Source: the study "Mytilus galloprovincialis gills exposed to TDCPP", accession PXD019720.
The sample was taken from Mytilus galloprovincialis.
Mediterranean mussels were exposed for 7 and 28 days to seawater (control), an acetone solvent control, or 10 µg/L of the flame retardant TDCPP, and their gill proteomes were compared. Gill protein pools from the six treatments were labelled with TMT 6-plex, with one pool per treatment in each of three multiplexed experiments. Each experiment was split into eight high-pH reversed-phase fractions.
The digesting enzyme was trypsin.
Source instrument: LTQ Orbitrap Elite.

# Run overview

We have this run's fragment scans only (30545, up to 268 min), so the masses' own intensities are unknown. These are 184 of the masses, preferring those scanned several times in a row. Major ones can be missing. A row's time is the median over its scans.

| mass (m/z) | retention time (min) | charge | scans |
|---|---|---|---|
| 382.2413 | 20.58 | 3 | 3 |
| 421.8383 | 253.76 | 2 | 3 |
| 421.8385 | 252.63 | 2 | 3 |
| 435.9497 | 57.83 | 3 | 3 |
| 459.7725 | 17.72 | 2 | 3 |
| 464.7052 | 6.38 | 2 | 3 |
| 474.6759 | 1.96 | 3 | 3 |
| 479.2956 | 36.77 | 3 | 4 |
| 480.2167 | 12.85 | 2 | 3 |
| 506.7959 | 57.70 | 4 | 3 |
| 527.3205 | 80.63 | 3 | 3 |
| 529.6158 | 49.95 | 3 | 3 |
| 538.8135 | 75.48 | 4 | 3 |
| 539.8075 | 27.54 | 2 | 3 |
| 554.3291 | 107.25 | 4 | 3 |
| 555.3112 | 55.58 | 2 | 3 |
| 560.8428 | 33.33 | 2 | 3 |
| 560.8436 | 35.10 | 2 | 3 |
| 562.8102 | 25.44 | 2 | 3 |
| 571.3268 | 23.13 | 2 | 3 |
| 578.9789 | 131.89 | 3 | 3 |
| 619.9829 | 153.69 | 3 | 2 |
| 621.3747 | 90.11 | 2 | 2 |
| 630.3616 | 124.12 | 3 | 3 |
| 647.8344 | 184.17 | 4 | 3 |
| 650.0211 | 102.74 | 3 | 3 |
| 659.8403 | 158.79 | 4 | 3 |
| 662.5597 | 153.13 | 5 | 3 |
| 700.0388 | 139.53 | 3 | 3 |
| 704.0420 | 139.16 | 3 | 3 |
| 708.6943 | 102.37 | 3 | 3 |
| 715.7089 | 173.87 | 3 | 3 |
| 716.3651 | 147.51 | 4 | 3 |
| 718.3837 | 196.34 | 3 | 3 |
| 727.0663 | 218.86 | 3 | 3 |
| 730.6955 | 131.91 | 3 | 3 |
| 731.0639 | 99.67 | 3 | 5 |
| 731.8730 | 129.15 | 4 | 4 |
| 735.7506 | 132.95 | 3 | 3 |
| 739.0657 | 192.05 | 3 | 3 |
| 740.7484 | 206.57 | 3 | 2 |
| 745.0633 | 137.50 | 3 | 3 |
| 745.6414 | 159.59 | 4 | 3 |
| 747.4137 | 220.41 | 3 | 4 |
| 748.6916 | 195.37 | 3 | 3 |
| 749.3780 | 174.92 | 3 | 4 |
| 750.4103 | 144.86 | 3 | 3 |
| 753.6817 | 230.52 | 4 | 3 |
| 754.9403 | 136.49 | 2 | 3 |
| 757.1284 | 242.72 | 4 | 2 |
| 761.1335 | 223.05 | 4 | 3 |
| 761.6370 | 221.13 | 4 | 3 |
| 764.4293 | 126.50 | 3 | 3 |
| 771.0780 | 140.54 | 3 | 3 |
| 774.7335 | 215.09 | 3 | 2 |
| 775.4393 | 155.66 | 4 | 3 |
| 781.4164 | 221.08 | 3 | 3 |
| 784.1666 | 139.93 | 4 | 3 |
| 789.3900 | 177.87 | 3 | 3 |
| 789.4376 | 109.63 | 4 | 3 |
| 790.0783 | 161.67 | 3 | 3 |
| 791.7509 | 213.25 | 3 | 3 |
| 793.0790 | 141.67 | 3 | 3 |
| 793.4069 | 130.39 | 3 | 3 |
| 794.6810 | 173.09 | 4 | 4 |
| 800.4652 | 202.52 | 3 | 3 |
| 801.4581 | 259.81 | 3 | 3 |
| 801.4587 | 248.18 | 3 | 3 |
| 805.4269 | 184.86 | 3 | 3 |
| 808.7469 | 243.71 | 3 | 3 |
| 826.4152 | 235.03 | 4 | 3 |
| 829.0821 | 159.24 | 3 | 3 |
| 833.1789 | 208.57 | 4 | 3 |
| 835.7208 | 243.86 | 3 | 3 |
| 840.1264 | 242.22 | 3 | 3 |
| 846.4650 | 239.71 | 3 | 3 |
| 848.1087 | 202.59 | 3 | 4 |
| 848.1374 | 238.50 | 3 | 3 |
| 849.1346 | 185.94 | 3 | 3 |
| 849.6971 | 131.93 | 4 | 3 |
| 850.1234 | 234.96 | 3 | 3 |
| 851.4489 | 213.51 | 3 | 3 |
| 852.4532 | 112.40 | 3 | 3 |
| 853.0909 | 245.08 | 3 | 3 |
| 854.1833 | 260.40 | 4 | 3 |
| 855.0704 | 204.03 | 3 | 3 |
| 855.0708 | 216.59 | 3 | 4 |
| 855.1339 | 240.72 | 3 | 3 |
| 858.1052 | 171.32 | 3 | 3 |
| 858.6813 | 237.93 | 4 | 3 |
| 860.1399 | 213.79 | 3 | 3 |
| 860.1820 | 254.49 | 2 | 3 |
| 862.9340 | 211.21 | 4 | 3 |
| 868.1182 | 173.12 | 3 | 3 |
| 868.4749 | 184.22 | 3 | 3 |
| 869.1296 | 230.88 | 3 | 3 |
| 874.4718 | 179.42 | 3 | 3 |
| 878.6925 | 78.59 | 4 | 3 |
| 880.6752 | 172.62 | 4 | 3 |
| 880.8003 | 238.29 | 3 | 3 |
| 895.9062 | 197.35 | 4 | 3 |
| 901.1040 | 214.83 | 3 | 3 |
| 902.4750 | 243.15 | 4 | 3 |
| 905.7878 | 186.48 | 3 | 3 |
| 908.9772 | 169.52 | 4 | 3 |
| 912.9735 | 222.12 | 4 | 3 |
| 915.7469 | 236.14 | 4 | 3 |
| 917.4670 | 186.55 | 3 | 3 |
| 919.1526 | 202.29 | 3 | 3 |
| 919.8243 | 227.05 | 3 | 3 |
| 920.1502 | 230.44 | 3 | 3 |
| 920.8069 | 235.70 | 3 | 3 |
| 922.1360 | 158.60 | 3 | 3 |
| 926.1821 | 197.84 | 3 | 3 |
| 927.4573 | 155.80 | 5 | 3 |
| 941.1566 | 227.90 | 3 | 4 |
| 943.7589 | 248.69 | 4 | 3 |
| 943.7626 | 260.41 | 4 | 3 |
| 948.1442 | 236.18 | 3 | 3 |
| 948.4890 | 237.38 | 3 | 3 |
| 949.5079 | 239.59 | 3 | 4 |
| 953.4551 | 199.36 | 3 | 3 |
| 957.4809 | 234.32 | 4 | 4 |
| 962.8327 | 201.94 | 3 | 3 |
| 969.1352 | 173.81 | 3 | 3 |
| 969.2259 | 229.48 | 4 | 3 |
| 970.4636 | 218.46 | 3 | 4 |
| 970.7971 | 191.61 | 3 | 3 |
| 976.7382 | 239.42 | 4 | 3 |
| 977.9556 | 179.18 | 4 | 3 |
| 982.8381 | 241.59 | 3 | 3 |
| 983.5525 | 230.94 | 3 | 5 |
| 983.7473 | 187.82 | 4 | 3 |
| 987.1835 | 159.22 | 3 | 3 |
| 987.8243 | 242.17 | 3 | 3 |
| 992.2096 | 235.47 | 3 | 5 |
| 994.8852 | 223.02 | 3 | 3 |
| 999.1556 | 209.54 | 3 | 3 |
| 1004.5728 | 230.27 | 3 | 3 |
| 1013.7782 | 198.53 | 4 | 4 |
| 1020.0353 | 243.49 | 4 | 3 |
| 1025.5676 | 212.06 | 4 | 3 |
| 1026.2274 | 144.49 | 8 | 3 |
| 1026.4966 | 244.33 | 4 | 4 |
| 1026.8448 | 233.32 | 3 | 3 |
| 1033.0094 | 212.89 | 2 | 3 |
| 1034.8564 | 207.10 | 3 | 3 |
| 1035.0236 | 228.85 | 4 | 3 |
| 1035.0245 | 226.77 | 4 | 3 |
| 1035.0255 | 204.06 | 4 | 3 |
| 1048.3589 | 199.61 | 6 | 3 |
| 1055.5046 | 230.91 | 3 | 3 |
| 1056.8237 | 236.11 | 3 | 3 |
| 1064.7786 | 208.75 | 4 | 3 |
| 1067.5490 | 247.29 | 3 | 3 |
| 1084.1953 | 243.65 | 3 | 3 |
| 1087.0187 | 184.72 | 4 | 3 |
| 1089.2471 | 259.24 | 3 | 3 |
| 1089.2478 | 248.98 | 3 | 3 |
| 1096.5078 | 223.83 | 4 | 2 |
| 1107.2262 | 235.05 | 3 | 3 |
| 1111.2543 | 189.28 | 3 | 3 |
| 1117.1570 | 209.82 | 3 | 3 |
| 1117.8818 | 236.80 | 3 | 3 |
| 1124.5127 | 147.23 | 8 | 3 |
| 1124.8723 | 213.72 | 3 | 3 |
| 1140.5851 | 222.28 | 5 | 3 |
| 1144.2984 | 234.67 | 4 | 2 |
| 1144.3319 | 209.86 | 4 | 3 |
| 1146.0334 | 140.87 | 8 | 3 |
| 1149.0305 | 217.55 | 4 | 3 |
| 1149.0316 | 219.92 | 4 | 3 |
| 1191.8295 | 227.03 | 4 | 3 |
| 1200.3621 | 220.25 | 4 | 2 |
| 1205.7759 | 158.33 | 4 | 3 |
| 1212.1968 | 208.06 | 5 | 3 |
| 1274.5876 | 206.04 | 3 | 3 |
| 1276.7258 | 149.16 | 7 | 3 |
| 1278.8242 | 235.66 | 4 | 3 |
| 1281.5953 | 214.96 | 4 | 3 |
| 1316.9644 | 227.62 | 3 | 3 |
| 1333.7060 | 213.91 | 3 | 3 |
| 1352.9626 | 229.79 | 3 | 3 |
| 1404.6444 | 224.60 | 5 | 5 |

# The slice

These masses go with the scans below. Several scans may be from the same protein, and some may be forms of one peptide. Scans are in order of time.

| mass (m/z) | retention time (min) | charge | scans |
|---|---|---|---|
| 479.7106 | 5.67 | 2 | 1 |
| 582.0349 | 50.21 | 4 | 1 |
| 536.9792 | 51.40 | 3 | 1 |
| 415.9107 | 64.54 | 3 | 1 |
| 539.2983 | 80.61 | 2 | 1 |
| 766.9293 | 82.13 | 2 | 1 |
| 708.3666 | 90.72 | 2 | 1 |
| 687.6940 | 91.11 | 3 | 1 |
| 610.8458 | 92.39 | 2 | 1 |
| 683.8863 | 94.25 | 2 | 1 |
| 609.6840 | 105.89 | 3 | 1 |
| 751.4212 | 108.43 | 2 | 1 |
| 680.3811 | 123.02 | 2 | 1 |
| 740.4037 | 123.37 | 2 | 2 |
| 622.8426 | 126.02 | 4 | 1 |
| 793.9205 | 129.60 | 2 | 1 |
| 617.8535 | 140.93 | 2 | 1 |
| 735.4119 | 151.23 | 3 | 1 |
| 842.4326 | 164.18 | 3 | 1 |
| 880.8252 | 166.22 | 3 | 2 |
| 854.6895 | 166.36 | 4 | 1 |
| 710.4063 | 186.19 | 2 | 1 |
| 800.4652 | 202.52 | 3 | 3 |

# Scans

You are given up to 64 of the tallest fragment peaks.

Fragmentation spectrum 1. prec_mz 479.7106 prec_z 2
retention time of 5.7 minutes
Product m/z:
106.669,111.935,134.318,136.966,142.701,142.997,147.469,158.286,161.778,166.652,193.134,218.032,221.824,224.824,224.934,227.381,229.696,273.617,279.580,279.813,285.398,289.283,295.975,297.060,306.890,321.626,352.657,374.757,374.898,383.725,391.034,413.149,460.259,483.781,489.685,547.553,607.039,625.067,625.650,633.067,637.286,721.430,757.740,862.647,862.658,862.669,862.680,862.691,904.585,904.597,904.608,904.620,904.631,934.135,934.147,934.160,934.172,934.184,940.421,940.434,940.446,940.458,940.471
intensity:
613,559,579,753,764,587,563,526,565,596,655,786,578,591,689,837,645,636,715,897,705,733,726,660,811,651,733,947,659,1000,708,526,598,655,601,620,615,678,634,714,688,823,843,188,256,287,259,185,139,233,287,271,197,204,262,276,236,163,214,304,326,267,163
Peptide call: no confident match

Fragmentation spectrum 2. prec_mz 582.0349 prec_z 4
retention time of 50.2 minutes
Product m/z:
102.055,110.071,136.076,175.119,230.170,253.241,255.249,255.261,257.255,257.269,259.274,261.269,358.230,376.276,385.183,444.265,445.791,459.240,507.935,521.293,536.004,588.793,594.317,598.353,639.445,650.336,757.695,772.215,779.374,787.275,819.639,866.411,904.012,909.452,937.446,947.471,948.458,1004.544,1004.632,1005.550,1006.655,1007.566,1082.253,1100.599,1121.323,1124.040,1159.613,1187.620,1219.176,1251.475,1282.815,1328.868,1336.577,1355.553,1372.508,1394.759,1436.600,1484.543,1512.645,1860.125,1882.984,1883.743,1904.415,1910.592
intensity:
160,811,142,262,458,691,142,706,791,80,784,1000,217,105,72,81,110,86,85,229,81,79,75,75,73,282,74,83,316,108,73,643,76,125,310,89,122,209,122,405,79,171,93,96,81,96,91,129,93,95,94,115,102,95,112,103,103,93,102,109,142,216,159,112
Peptide call: (+229.16)-QYEESAHM(+15.99)AQEEK(+229.16)DR, 99%
Source protein: Radixin (MGAL_10B004859, A0A8B6D4L6)
Assigned peaks: 110.071 imm(H), 866.411 b5, 230.170 whole tag, 779.374 b4, 937.446 b6, 650.336 b3, 175.119 y1, 521.293 b2, 358.230 b1, 102.055 imm(E), 136.076 imm(Y), 1187.620 y8-CH4SO, 909.452 a6

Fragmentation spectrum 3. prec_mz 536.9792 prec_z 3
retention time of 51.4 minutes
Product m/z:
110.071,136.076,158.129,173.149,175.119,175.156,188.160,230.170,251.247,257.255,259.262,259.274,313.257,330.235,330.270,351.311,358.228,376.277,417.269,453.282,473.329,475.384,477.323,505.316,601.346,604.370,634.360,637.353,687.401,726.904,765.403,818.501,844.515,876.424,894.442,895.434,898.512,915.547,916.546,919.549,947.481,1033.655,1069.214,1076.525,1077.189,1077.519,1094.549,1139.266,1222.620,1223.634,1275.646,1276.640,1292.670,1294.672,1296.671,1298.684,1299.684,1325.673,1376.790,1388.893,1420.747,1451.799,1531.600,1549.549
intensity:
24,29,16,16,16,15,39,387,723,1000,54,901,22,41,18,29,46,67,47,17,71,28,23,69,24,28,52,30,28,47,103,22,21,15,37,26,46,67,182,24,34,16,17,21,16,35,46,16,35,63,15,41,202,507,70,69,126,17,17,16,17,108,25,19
Peptide call: (+229.16)-QK(+229.16)EMEEK(+229.16), 90%
Source protein: Radixin (MGAL_10B004859, A0A8B6D4L6)
Assigned peaks: 230.170 whole tag, 765.403 y4, 505.316 y2, 376.277 y1, 634.360 y3, 358.228 b1, 330.235 a1, 894.442 y5, 844.515 b3, 876.424 y5-H2O

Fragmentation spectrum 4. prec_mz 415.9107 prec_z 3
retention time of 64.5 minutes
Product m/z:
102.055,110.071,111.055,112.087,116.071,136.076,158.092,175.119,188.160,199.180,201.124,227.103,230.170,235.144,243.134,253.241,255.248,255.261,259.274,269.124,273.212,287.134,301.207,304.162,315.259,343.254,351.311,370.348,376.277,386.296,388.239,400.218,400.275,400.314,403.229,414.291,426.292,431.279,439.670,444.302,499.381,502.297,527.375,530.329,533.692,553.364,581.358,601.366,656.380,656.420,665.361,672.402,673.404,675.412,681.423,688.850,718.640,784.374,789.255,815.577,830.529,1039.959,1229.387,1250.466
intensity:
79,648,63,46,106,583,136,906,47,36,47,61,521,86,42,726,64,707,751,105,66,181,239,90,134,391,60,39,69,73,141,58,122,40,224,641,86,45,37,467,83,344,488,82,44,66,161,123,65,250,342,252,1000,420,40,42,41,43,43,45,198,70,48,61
Peptide call: (+229.16)-ITHYVVER, 98%
Source protein: non-specific serine/threonine protein kinase (MGAL_10B021125, A0A8B6EEP5)
Assigned peaks: 175.119 y1, 110.071 imm(H), 136.076 imm(Y), 230.170 whole tag, 444.302 b2, 343.254 b1, 502.297 y4, 665.361 y5, 403.229 y3, 287.134 y2-NH3, 581.358 b3, 158.092 y1-NH3, 315.259 a1, 304.162 y2, 426.292 b2-H2O, 102.055 imm(E), 553.364 a3, 112.087 imm(R-NH3)

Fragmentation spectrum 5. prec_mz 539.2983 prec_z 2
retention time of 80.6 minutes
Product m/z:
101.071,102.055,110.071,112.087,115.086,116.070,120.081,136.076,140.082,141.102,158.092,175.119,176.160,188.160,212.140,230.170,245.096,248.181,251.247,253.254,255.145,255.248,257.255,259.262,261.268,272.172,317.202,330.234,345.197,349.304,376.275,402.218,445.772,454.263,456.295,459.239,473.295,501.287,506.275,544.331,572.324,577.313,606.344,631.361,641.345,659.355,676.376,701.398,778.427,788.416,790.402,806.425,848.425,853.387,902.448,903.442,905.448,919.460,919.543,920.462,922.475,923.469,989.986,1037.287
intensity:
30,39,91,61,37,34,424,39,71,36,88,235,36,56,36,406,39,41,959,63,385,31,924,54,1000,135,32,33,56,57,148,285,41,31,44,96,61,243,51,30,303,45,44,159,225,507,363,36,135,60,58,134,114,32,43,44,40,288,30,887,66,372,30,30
Peptide call: (+229.16)-GDVASFPR, 99%
Source protein: Uncharacterized protein (MGAL_10B009204, A0A8B6ENC1)
Assigned peaks: 659.355 b5, 120.081 imm(F), 230.170 whole tag, 255.145 y2-NH3, 676.376 y6, 572.324 b4, 402.218 b2, 501.287 b3, 175.119 y1, 641.345 b5-H2O, 631.361 a5, 272.172 y2, 778.427 a6, 806.425 b6, 158.092 y1-NH3, 473.295 a3, 112.087 imm(R-NH3), 788.416 b6-H2O, 506.275 y4, 577.313 y5, 544.331 a4

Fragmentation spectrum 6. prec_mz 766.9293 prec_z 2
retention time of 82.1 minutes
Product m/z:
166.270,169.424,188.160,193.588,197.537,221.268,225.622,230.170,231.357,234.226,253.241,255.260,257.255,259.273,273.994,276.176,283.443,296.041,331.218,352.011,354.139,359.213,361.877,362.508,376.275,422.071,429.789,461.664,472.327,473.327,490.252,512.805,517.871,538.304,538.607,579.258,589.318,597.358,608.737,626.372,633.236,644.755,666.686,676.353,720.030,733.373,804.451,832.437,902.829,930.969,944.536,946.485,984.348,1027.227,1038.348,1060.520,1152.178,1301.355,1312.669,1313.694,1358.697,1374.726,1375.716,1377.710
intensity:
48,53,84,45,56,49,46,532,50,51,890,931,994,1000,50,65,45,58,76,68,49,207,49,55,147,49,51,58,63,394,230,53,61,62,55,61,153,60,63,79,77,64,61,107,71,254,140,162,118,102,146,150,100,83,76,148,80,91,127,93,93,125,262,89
Peptide call: (+229.16)-EMVSGVNNPK(+229.16), 99%
Source protein: PUA domain protein (MGAL_10B037976, A0A8B6BM23)
Assigned peaks: 230.170 whole tag, 473.327 y2, 733.373 b5, 490.252 b2, 359.213 b1, 832.437 b6, 589.318 b3, 946.485 b7, 1060.520 b8, 376.275 y1, 944.536 y7, 804.451 a6, 676.353 b4, 331.218 a1

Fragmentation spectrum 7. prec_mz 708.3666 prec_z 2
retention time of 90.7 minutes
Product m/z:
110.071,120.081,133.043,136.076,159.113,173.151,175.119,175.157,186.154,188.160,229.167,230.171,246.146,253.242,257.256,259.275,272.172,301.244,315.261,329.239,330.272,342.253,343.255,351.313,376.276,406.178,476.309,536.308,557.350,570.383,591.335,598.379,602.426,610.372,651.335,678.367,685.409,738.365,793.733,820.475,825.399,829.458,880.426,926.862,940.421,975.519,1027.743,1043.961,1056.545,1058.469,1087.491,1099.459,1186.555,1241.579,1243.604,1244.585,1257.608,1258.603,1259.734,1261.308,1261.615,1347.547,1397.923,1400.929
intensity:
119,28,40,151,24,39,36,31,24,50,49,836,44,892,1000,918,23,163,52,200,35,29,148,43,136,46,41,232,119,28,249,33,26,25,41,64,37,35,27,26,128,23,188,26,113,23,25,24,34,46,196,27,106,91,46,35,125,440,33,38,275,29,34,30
Peptide call: (+229.16)-VFDSSDC(+57.02)K(+229.16), 99%
Source protein: JmjC domain-containing protein (MGAL_10B059642, A0A8B6CQ69)
Assigned peaks: 230.171 whole tag, 591.335 b3, 536.308 y2, 329.239 b1, 1087.491 y7, 880.426 b6, 301.244 a1, 376.276 y1, 825.399 y5, 940.421 y6, 678.367 b4, 651.335 y3, 476.309 b2, 133.043 imm(C(cam)), 738.365 y4, 120.081 imm(F)

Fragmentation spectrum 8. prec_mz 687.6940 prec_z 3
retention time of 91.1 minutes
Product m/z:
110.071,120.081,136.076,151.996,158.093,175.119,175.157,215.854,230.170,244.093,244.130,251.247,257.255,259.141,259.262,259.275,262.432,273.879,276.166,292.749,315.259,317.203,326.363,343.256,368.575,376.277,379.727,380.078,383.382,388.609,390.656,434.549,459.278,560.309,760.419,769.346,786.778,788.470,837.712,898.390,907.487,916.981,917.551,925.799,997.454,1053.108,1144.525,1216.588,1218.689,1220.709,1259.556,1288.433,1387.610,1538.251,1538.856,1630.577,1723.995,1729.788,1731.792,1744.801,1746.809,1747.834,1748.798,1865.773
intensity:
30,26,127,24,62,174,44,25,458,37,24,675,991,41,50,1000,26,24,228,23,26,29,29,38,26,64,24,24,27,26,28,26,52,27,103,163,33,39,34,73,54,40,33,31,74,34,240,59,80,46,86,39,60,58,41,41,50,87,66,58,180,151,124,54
Peptide call: (+229.16)-SK(+229.16)QDFVENYSETR, 99%
Source protein: Rho GTPase-activating protein 5 (MGAL_10B048905, A0A8B6EHE7)
Assigned peaks: 230.170 whole tag, 1144.525 y9, 276.166 y2, 175.119 y1, 769.346 y6, 136.076 imm(Y), 1259.556 y10, 997.454 y8, 898.390 y7, 158.093 y1-NH3, 1387.610 y11, 459.278 b4++, 259.141 y2-NH3, 917.551 b4, 317.203 b1, 120.081 imm(F)

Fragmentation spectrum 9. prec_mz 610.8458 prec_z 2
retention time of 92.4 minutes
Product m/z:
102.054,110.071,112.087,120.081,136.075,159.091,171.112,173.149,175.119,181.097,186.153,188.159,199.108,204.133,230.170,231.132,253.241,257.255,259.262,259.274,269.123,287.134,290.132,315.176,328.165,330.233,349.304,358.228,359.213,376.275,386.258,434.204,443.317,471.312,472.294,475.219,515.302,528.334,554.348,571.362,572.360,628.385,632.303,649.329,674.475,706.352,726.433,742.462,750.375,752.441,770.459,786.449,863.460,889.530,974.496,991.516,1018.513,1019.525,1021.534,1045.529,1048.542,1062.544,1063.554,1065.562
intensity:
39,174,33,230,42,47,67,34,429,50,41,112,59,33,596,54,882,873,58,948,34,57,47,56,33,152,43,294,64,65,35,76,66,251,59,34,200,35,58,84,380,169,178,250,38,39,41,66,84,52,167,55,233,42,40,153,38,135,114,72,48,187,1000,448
Peptide call: (+229.16)-QLTPTFER, 99%
Source protein: Uncharacterized protein (MGAL_10B048345, A0A8B6EE40)
Assigned peaks: 230.170 whole tag, 175.119 y1, 572.360 b3, 358.228 b1, 471.312 b2, 649.329 y5, 863.460 y7, 120.081 imm(F), 632.303 y5-NH3, 770.459 b5, 330.233 a1, 750.375 y6, 434.204 y3-NH3, 443.317 a2, 742.462 a5, 554.348 b3-H2O, 287.134 y2-NH3, 102.054 imm(E), 475.219 int PTFE, 112.087 imm(R-NH3)

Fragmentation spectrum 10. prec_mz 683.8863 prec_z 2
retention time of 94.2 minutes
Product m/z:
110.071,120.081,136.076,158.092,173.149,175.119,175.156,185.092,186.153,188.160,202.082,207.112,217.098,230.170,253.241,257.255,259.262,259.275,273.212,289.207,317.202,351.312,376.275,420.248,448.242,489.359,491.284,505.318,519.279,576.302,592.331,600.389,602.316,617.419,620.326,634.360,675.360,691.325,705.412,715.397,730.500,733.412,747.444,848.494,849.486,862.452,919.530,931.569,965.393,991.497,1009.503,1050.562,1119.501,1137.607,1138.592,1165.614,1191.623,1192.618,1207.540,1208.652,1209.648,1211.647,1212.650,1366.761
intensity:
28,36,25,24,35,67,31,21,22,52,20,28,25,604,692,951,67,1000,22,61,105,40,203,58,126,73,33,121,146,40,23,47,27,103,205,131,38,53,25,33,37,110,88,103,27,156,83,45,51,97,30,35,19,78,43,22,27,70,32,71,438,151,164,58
Peptide call: (+229.16)-SMATLEEK(+229.16), 99%
Source protein: Radixin (MGAL_10B004859, A0A8B6D4L6)
Assigned peaks: 230.170 whole tag, 620.326 b4, 376.275 y1, 862.452 b6, 519.279 b3, 634.360 y3, 448.242 b2, 505.318 y2, 733.412 b5, 317.202 b1, 848.494 y5, 991.497 b7, 747.444 y4, 919.530 y6, 289.207 a1, 1366.761 prec, 420.248 a2, 1050.562 y7, 491.284 a3, 715.397 b5-H2O, 602.316 b4-H2O, 705.412 a5, 592.331 a4

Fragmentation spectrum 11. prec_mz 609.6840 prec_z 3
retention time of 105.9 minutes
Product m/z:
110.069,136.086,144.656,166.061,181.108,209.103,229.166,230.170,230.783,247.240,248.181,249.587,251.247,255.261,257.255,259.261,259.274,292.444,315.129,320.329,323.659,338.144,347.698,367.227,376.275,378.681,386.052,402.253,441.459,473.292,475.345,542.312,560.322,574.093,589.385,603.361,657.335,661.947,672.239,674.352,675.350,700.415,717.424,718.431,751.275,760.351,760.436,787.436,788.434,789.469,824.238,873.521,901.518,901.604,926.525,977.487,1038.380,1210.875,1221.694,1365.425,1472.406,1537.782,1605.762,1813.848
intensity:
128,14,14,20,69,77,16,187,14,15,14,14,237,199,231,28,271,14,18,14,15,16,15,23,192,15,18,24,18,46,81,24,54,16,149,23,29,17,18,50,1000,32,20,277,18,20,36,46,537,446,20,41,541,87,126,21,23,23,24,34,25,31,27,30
Peptide call: (+229.16)-ATASDLLHAENVK(+229.16), 99%
Source protein: a variant or close relative of Radixin (MGAL_10B004859, A0A8B6D4L6)
Assigned peaks: 675.350 b5, 901.518 b7, 788.434 b6, 789.469 y5, 718.431 y4, 376.275 y1, 230.170 whole tag, 589.385 y3, 926.525 y6, 475.345 y2, 209.103 int HA, 181.108 int HA-CO, 560.322 b4, 473.292 b3, 873.521 a7, 760.436 a6, 700.415 y4-H2O, 657.335 b5-H2O, 402.253 b2, 542.312 b4-H2O, 315.129 int AEN, 338.144 int HAE

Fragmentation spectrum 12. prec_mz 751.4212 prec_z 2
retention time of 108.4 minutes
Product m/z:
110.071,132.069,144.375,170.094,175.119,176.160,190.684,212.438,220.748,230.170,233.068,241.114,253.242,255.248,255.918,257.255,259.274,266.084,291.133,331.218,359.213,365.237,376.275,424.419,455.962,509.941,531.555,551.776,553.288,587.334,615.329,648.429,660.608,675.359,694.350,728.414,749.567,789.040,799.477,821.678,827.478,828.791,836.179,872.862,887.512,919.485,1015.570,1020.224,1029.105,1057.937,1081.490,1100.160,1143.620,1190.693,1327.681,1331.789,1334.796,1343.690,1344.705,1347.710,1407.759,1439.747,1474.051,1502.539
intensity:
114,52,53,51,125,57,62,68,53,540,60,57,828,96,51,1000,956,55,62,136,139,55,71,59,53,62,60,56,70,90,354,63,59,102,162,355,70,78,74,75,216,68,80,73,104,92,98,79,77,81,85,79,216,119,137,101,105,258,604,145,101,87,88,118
Peptide call: (+229.16)-EQQIVLNC(+57.02)IR, 99%
Source protein: Protein HID1 (MGAL_10B078980, A0A8B6BQS7)
Assigned peaks: 230.170 whole tag, 728.414 b4, 615.329 b3, 827.478 b5, 1143.620 y9, 359.213 b1, 331.218 a1, 175.119 y1, 887.512 y7, 675.359 y5, 1015.570 y8, 587.334 a3

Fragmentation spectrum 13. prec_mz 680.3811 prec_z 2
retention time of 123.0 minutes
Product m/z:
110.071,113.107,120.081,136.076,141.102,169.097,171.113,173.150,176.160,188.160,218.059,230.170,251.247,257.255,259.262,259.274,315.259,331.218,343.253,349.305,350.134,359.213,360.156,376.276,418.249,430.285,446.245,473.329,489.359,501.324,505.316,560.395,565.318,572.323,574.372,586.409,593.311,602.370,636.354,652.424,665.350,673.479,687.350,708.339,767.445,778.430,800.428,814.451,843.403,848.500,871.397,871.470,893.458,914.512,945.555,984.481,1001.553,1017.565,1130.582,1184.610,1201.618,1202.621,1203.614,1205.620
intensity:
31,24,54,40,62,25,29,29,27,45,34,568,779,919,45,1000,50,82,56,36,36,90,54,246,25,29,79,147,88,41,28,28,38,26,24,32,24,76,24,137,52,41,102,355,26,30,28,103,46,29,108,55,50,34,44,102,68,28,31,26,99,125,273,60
Peptide call: (+229.16)-ESFDYLK(+229.16), 99%
Source protein: Rho GTPase-activating protein 5 (MGAL_10B048905, A0A8B6EHE7)
Assigned peaks: 230.170 whole tag, 708.339 b4, 376.276 y1, 652.424 y3, 871.397 b5, 984.481 b6, 359.213 b1, 489.359 y2, 331.218 a1, 446.245 b2, 1001.553 y6, 120.081 imm(F), 843.403 a5, 136.076 imm(Y), 565.318 a3, 350.134 int SFD, 914.512 y5, 767.445 y4, 418.249 a2, 593.311 b3

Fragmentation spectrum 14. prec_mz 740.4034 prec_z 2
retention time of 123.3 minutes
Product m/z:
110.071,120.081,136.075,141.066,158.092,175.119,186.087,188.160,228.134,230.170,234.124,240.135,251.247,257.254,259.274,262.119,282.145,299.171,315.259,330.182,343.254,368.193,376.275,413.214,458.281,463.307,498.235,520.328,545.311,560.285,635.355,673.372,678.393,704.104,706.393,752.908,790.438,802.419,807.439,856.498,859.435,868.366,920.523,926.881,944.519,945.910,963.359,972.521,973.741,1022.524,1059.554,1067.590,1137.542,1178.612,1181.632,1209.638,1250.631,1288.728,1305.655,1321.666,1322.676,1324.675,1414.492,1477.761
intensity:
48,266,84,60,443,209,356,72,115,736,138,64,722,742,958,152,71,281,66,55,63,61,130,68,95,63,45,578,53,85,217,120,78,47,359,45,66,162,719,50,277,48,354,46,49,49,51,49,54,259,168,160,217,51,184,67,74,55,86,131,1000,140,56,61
Peptide call: NAINFLTADGSK(+229.16), 99%
Source protein: Endoplasmic reticulum resident protein 44 (MGAL_10B003642, A0A8B6H228)
Assigned peaks: 230.170 whole tag, 807.439 y6, 520.328 y3, 158.092 a2, 706.393 y5, 186.087 b2, 920.523 y7, 299.171 b3, 120.081 imm(F), 635.355 y4, 1181.632 y9, 1067.590 y8, 376.275 y1, 673.372 b6, 560.285 b5, 282.145 b3-NH3, 413.214 b4, 463.307 y2

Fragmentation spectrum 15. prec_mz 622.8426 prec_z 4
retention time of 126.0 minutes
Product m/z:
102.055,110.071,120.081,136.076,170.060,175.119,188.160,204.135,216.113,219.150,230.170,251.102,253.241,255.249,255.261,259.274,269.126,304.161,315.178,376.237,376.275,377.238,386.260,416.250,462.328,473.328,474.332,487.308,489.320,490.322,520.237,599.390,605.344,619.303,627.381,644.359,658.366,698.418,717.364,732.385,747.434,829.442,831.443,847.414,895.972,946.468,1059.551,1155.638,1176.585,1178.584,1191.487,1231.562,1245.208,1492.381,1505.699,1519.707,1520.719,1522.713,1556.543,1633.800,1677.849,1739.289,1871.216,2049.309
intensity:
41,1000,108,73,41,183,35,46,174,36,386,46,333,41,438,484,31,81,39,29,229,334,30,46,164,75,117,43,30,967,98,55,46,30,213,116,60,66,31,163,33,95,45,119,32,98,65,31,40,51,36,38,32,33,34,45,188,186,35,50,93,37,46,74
Peptide call: (+229.16)-FLHALGATDK(+229.16)EDIVSEER, 99%
Source protein: U5 small nuclear ribonucleoprotein 200 kDa helicase (MGAL_10B073814, A0A8B6CVL6)
Assigned peaks: 110.071 imm(H), 490.322 b2, 230.170 whole tag, 377.238 b1, 627.381 b3, 175.119 y1, 462.328 a2, 732.385 y6, 847.414 y7, 120.081 imm(F), 520.237 y4, 1677.849 y13, 304.161 y2, 698.418 b4, 599.390 a3, 487.308 int K(+229.16)E, 102.055 imm(E), 895.972 y14++, 717.364 int DK(+229.16)ED, 1155.638 b9, 619.303 y5

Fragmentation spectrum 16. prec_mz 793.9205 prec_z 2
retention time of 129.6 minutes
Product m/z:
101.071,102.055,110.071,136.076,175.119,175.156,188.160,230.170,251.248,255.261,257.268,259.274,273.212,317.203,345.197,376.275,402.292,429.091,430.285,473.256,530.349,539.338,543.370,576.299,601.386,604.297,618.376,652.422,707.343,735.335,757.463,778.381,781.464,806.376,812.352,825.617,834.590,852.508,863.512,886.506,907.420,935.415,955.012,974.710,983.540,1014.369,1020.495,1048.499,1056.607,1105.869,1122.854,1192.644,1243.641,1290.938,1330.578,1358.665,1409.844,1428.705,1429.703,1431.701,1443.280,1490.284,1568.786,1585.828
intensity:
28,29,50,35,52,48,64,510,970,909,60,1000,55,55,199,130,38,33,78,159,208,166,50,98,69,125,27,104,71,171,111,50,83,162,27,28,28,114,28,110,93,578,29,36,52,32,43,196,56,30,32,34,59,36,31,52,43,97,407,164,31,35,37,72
Peptide call: (+229.16)-DQMMAEIYK(+229.16), 99%
Source protein: cathepsin X (MGAL_10B003539, A0A8B6BG46)
Assigned peaks: 935.415 b6, 230.170 whole tag, 345.197 b1, 1048.499 b7, 735.335 b4, 539.338 y2, 806.376 b5, 473.256 b2, 376.275 y1, 604.297 b3, 852.508 y5, 652.422 y3, 576.299 a3, 907.420 a6, 781.464 y4, 707.343 a4, 317.203 a1, 983.540 y6, 778.381 a5, 136.076 imm(Y), 102.055 imm(E), 101.071 imm(Q)

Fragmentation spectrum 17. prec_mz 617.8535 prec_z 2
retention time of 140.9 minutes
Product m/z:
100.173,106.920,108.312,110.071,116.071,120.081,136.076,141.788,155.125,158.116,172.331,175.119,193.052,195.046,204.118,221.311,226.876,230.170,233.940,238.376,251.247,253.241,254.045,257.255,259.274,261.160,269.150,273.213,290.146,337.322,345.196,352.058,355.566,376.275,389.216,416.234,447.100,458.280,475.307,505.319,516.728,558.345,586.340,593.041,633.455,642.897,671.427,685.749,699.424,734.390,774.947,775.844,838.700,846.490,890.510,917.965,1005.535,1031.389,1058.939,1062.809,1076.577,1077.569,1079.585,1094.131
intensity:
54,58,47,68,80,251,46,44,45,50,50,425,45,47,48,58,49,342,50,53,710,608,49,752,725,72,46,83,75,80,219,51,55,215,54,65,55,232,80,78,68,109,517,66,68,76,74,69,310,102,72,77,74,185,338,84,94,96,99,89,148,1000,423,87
Peptide call: (+229.16)-DLQLFVDR, 99%
Source protein: FACT complex subunit (MGAL_10B088394, A0A8B6CNF8)
Assigned peaks: 586.340 b3, 175.119 y1, 230.170 whole tag, 890.510 y7, 699.424 b4, 120.081 imm(F), 458.280 b2, 345.196 b1, 846.490 b5, 558.345 a3, 290.146 y2, 671.427 a4, 389.216 y3

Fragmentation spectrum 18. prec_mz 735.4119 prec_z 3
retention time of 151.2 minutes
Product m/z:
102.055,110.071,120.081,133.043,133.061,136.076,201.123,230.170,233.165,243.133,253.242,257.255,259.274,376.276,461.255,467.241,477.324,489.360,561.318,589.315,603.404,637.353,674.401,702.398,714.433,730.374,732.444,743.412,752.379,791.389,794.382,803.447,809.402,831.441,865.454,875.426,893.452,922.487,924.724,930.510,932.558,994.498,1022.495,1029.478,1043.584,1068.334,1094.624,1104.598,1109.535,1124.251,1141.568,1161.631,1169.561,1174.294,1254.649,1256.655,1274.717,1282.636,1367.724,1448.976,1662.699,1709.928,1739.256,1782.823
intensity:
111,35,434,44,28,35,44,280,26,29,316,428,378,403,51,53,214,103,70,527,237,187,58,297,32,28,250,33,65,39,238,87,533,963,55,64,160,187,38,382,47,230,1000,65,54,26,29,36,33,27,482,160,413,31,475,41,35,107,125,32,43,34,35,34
Peptide call: (+229.16)-SSGQIEVIGGDSLENLK(+229.16), 99%
Source protein: Hypoxanthine phosphoribosyltransferase (MGAL_10B042839, A0A8B6GN96)
Assigned peaks: 831.441 b6, 589.315 b4, 1254.649 b11-H2O, 376.276 y1, 930.510 b7, 702.398 b5, 230.170 whole tag, 732.444 y4, 603.404 y3, 1161.631 y9, 102.055 imm(E), 489.360 y2, 803.447 a6, 561.318 a4, 674.401 a5, 1043.584 b8, 461.255 b3, 932.558 y6, 1274.717 y10, 714.433 y4-H2O

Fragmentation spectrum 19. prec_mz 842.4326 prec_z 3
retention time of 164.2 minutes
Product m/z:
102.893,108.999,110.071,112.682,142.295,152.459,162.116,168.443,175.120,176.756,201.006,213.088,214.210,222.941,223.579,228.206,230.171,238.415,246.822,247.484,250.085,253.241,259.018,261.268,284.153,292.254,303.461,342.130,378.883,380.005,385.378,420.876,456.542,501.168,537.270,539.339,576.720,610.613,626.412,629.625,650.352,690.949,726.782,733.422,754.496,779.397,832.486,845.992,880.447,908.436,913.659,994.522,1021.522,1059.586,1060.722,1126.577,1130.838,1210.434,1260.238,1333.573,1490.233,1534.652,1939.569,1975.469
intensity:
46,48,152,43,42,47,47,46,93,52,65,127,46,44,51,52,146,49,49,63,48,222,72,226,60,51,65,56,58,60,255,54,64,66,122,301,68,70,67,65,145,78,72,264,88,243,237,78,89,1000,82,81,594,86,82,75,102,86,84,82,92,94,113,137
Peptide call: (+229.16)-C(+57.02)FIEEIPDETMVVGHYK(+229.16), 99%
Source protein: Uncharacterized protein (MGAL_10B048345, A0A8B6EE40)
Assigned peaks: 908.436 b5, 1021.522 b6, 539.339 y2, 733.422 y4, 779.397 b4, 832.486 y5, 110.071 imm(H), 230.171 whole tag, 650.352 b3, 213.088 int PD, 537.270 b2, 880.447 a5, 342.130 int PDE

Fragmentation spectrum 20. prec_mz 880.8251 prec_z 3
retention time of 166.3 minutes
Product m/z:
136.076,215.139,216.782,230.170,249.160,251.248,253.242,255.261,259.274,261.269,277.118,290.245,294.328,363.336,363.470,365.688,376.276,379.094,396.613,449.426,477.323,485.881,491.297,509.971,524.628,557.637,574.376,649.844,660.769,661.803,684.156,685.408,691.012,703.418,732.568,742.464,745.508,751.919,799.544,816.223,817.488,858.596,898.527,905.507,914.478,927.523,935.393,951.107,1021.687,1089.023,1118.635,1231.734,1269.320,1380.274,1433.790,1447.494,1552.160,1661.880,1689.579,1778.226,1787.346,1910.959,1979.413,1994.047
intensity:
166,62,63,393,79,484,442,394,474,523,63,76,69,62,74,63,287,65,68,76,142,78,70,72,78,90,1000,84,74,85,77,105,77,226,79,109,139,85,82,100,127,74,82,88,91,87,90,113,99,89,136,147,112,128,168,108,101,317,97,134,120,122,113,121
Peptide call: (+229.16)-K(+229.16)DDSLTLSDLDYLEPTK(+229.16), 98%
Source protein: BTB domain-containing protein (MGAL_10B010197, A0A8B6E325)
Assigned peaks: 574.376 y3, 230.170 whole tag, 1661.880 b11, 376.276 y1, 703.418 y4, 1433.790 b9, 136.076 imm(Y), 1231.734 b7, 477.323 y2, 1118.635 b6, 817.488 b3, 685.408 y4-H2O

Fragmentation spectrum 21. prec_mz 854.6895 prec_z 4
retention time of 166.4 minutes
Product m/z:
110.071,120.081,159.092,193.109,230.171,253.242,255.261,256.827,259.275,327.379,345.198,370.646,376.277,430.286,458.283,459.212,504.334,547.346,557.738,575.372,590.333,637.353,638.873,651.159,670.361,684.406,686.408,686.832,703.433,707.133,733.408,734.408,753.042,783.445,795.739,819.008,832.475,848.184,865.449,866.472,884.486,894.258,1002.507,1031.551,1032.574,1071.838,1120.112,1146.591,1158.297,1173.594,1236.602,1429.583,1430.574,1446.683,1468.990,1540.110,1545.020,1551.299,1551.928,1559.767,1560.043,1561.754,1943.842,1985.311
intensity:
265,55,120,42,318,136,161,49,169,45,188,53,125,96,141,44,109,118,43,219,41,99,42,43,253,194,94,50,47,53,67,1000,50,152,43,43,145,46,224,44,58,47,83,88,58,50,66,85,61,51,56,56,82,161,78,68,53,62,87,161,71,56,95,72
Peptide call: (+229.16)-SMATLEEK(+229.16)ESEMNVMQSSLEQAQK(+229.16), 90%
Source protein: a variant or close relative of Radixin (MGAL_10B004859, A0A8B6D4L6)
Assigned peaks: 230.171 whole tag, 575.372 y3, 832.475 y5, 376.277 y1, 504.334 y2, 686.408 y4-NH3, 733.408 b5, 703.433 y4

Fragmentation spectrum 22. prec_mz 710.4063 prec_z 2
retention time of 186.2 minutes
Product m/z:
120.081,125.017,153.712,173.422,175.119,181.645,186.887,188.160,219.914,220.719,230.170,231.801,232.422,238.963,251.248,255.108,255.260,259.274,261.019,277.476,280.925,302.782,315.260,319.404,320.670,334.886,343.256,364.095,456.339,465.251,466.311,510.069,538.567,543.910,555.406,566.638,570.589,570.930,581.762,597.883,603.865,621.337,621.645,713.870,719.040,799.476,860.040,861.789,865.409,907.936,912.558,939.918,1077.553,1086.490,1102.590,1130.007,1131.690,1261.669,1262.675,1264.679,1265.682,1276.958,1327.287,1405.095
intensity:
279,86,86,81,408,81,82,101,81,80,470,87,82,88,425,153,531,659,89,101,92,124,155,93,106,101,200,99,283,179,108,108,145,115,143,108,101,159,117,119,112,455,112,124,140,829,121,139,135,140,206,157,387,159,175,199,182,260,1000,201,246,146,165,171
Peptide call: (+229.16)-ILVEDLFADR, 98%
Source protein: U5 small nuclear ribonucleoprotein 200 kDa helicase (MGAL_10B073814, A0A8B6CVL6)
Assigned peaks: 799.476 b5, 230.170 whole tag, 621.337 y5, 175.119 y1, 1077.553 y9, 456.339 b2, 120.081 imm(F), 912.558 b6, 343.256 b1, 315.260 a1, 555.406 b3, 865.409 y7

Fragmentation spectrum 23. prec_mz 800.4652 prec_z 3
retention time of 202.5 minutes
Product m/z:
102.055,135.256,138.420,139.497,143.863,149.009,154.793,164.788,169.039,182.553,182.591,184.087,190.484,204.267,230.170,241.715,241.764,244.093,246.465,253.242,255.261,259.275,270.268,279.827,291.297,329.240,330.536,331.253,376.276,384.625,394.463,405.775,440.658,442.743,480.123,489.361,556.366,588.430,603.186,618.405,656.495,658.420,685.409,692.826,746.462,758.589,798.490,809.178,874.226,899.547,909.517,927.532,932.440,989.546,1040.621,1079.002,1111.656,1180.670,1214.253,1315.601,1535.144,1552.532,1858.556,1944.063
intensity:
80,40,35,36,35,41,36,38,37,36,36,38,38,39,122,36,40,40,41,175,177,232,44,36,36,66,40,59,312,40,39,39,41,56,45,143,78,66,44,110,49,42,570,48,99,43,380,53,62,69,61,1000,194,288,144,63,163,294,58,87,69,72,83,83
Peptide call: (+229.16)-VLNELELASLVNEQEIK(+229.16), 99%
Source protein: Uncharacterized protein (MGAL_10B048345, A0A8B6EE40)
Assigned peaks: 927.532 b6, 685.409 b4, 798.490 b5, 376.276 y1, 1180.670 b9-H2O, 989.546 y6, 1111.656 b8, 1040.621 b7, 489.361 y2, 230.170 whole tag, 618.405 y3, 746.462 y4, 102.055 imm(E), 556.366 b3, 899.547 a6, 329.240 b1, 909.517 b6-H2O, 244.093 int NE

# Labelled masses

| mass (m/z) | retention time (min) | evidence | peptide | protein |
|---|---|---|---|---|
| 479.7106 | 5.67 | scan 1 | not assigned | - |
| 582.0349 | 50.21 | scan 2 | (+229.16)-QYEESAHM(+15.99)AQEEK(+229.16)DR | Radixin (A0A8B6D4L6) |
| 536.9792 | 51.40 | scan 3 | (+229.16)-QK(+229.16)EMEEK(+229.16) | Radixin (A0A8B6D4L6) |
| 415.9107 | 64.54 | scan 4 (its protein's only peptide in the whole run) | (+229.16)-ITHYVVER | non-specific serine/threonine protein kinase (A0A8B6EEP5) (rests on one peptide) |
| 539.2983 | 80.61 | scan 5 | (+229.16)-GDVASFPR | Uncharacterized protein (A0A8B6ENC1) |
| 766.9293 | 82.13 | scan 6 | (+229.16)-EMVSGVNNPK(+229.16) | PUA domain protein (A0A8B6BM23) |
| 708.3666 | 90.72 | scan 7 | (+229.16)-VFDSSDC(+57.02)K(+229.16) | JmjC domain-containing protein (A0A8B6CQ69) |
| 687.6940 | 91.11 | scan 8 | (+229.16)-SK(+229.16)QDFVENYSETR | Rho GTPase-activating protein 5 (A0A8B6EHE7) |
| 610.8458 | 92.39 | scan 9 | (+229.16)-QLTPTFER | Uncharacterized protein (A0A8B6EE40) |
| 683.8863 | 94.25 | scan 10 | (+229.16)-SMATLEEK(+229.16) | Radixin (A0A8B6D4L6) |
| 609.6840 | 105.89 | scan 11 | (+229.16)-ATASDLLHAENVK(+229.16) | a variant or close relative of Radixin (A0A8B6D4L6) |
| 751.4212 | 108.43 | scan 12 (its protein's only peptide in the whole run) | (+229.16)-EQQIVLNC(+57.02)IR | Protein HID1 (A0A8B6BQS7) (rests on one peptide) |
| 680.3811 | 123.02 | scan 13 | (+229.16)-ESFDYLK(+229.16) | Rho GTPase-activating protein 5 (A0A8B6EHE7) |
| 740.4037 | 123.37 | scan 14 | NAINFLTADGSK(+229.16) | Endoplasmic reticulum resident protein 44 (A0A8B6H228) |
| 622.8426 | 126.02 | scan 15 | (+229.16)-FLHALGATDK(+229.16)EDIVSEER | U5 small nuclear ribonucleoprotein 200 kDa helicase (A0A8B6CVL6) |
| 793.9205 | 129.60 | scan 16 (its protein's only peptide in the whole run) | (+229.16)-DQMMAEIYK(+229.16) | cathepsin X (A0A8B6BG46) (rests on one peptide) |
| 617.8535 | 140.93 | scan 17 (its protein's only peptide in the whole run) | (+229.16)-DLQLFVDR | FACT complex subunit (A0A8B6CNF8) (rests on one peptide) |
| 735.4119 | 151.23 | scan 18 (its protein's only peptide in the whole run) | (+229.16)-SSGQIEVIGGDSLENLK(+229.16) | Hypoxanthine phosphoribosyltransferase (A0A8B6GN96) (rests on one peptide) |
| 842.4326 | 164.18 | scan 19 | (+229.16)-C(+57.02)FIEEIPDETMVVGHYK(+229.16) | Uncharacterized protein (A0A8B6EE40) |
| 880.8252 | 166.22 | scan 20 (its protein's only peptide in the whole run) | (+229.16)-K(+229.16)DDSLTLSDLDYLEPTK(+229.16) | BTB domain-containing protein (A0A8B6E325) (rests on one peptide) |
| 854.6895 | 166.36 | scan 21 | (+229.16)-SMATLEEK(+229.16)ESEMNVMQSSLEQAQK(+229.16) | a variant or close relative of Radixin (A0A8B6D4L6) |
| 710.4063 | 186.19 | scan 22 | (+229.16)-ILVEDLFADR | U5 small nuclear ribonucleoprotein 200 kDa helicase (A0A8B6CVL6) |
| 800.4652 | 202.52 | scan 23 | (+229.16)-VLNELELASLVNEQEIK(+229.16) | Uncharacterized protein (A0A8B6EE40) |

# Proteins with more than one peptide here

- Scans 2, 3, 10, 11 and 21: 5 peptides of Radixin (MGAL_10B004859, A0A8B6D4L6) or of its close relatives.
- Scans 8 and 13: 2 peptides of Rho GTPase-activating protein 5 (MGAL_10B048905, A0A8B6EHE7). These scans cover residues 392-404 and 667-673 of its 1518 residues.
- Scans 9, 19 and 23: 3 peptides of Uncharacterized protein (MGAL_10B048345, A0A8B6EE40). These scans cover residues 31-47, 411-418 and 1069-1085 of its 1121 residues.
- Scans 15 and 22: 2 peptides of U5 small nuclear ribonucleoprotein 200 kDa helicase (MGAL_10B073814, A0A8B6CVL6). These scans cover residues 360-377 and 796-805 of its 1992 residues.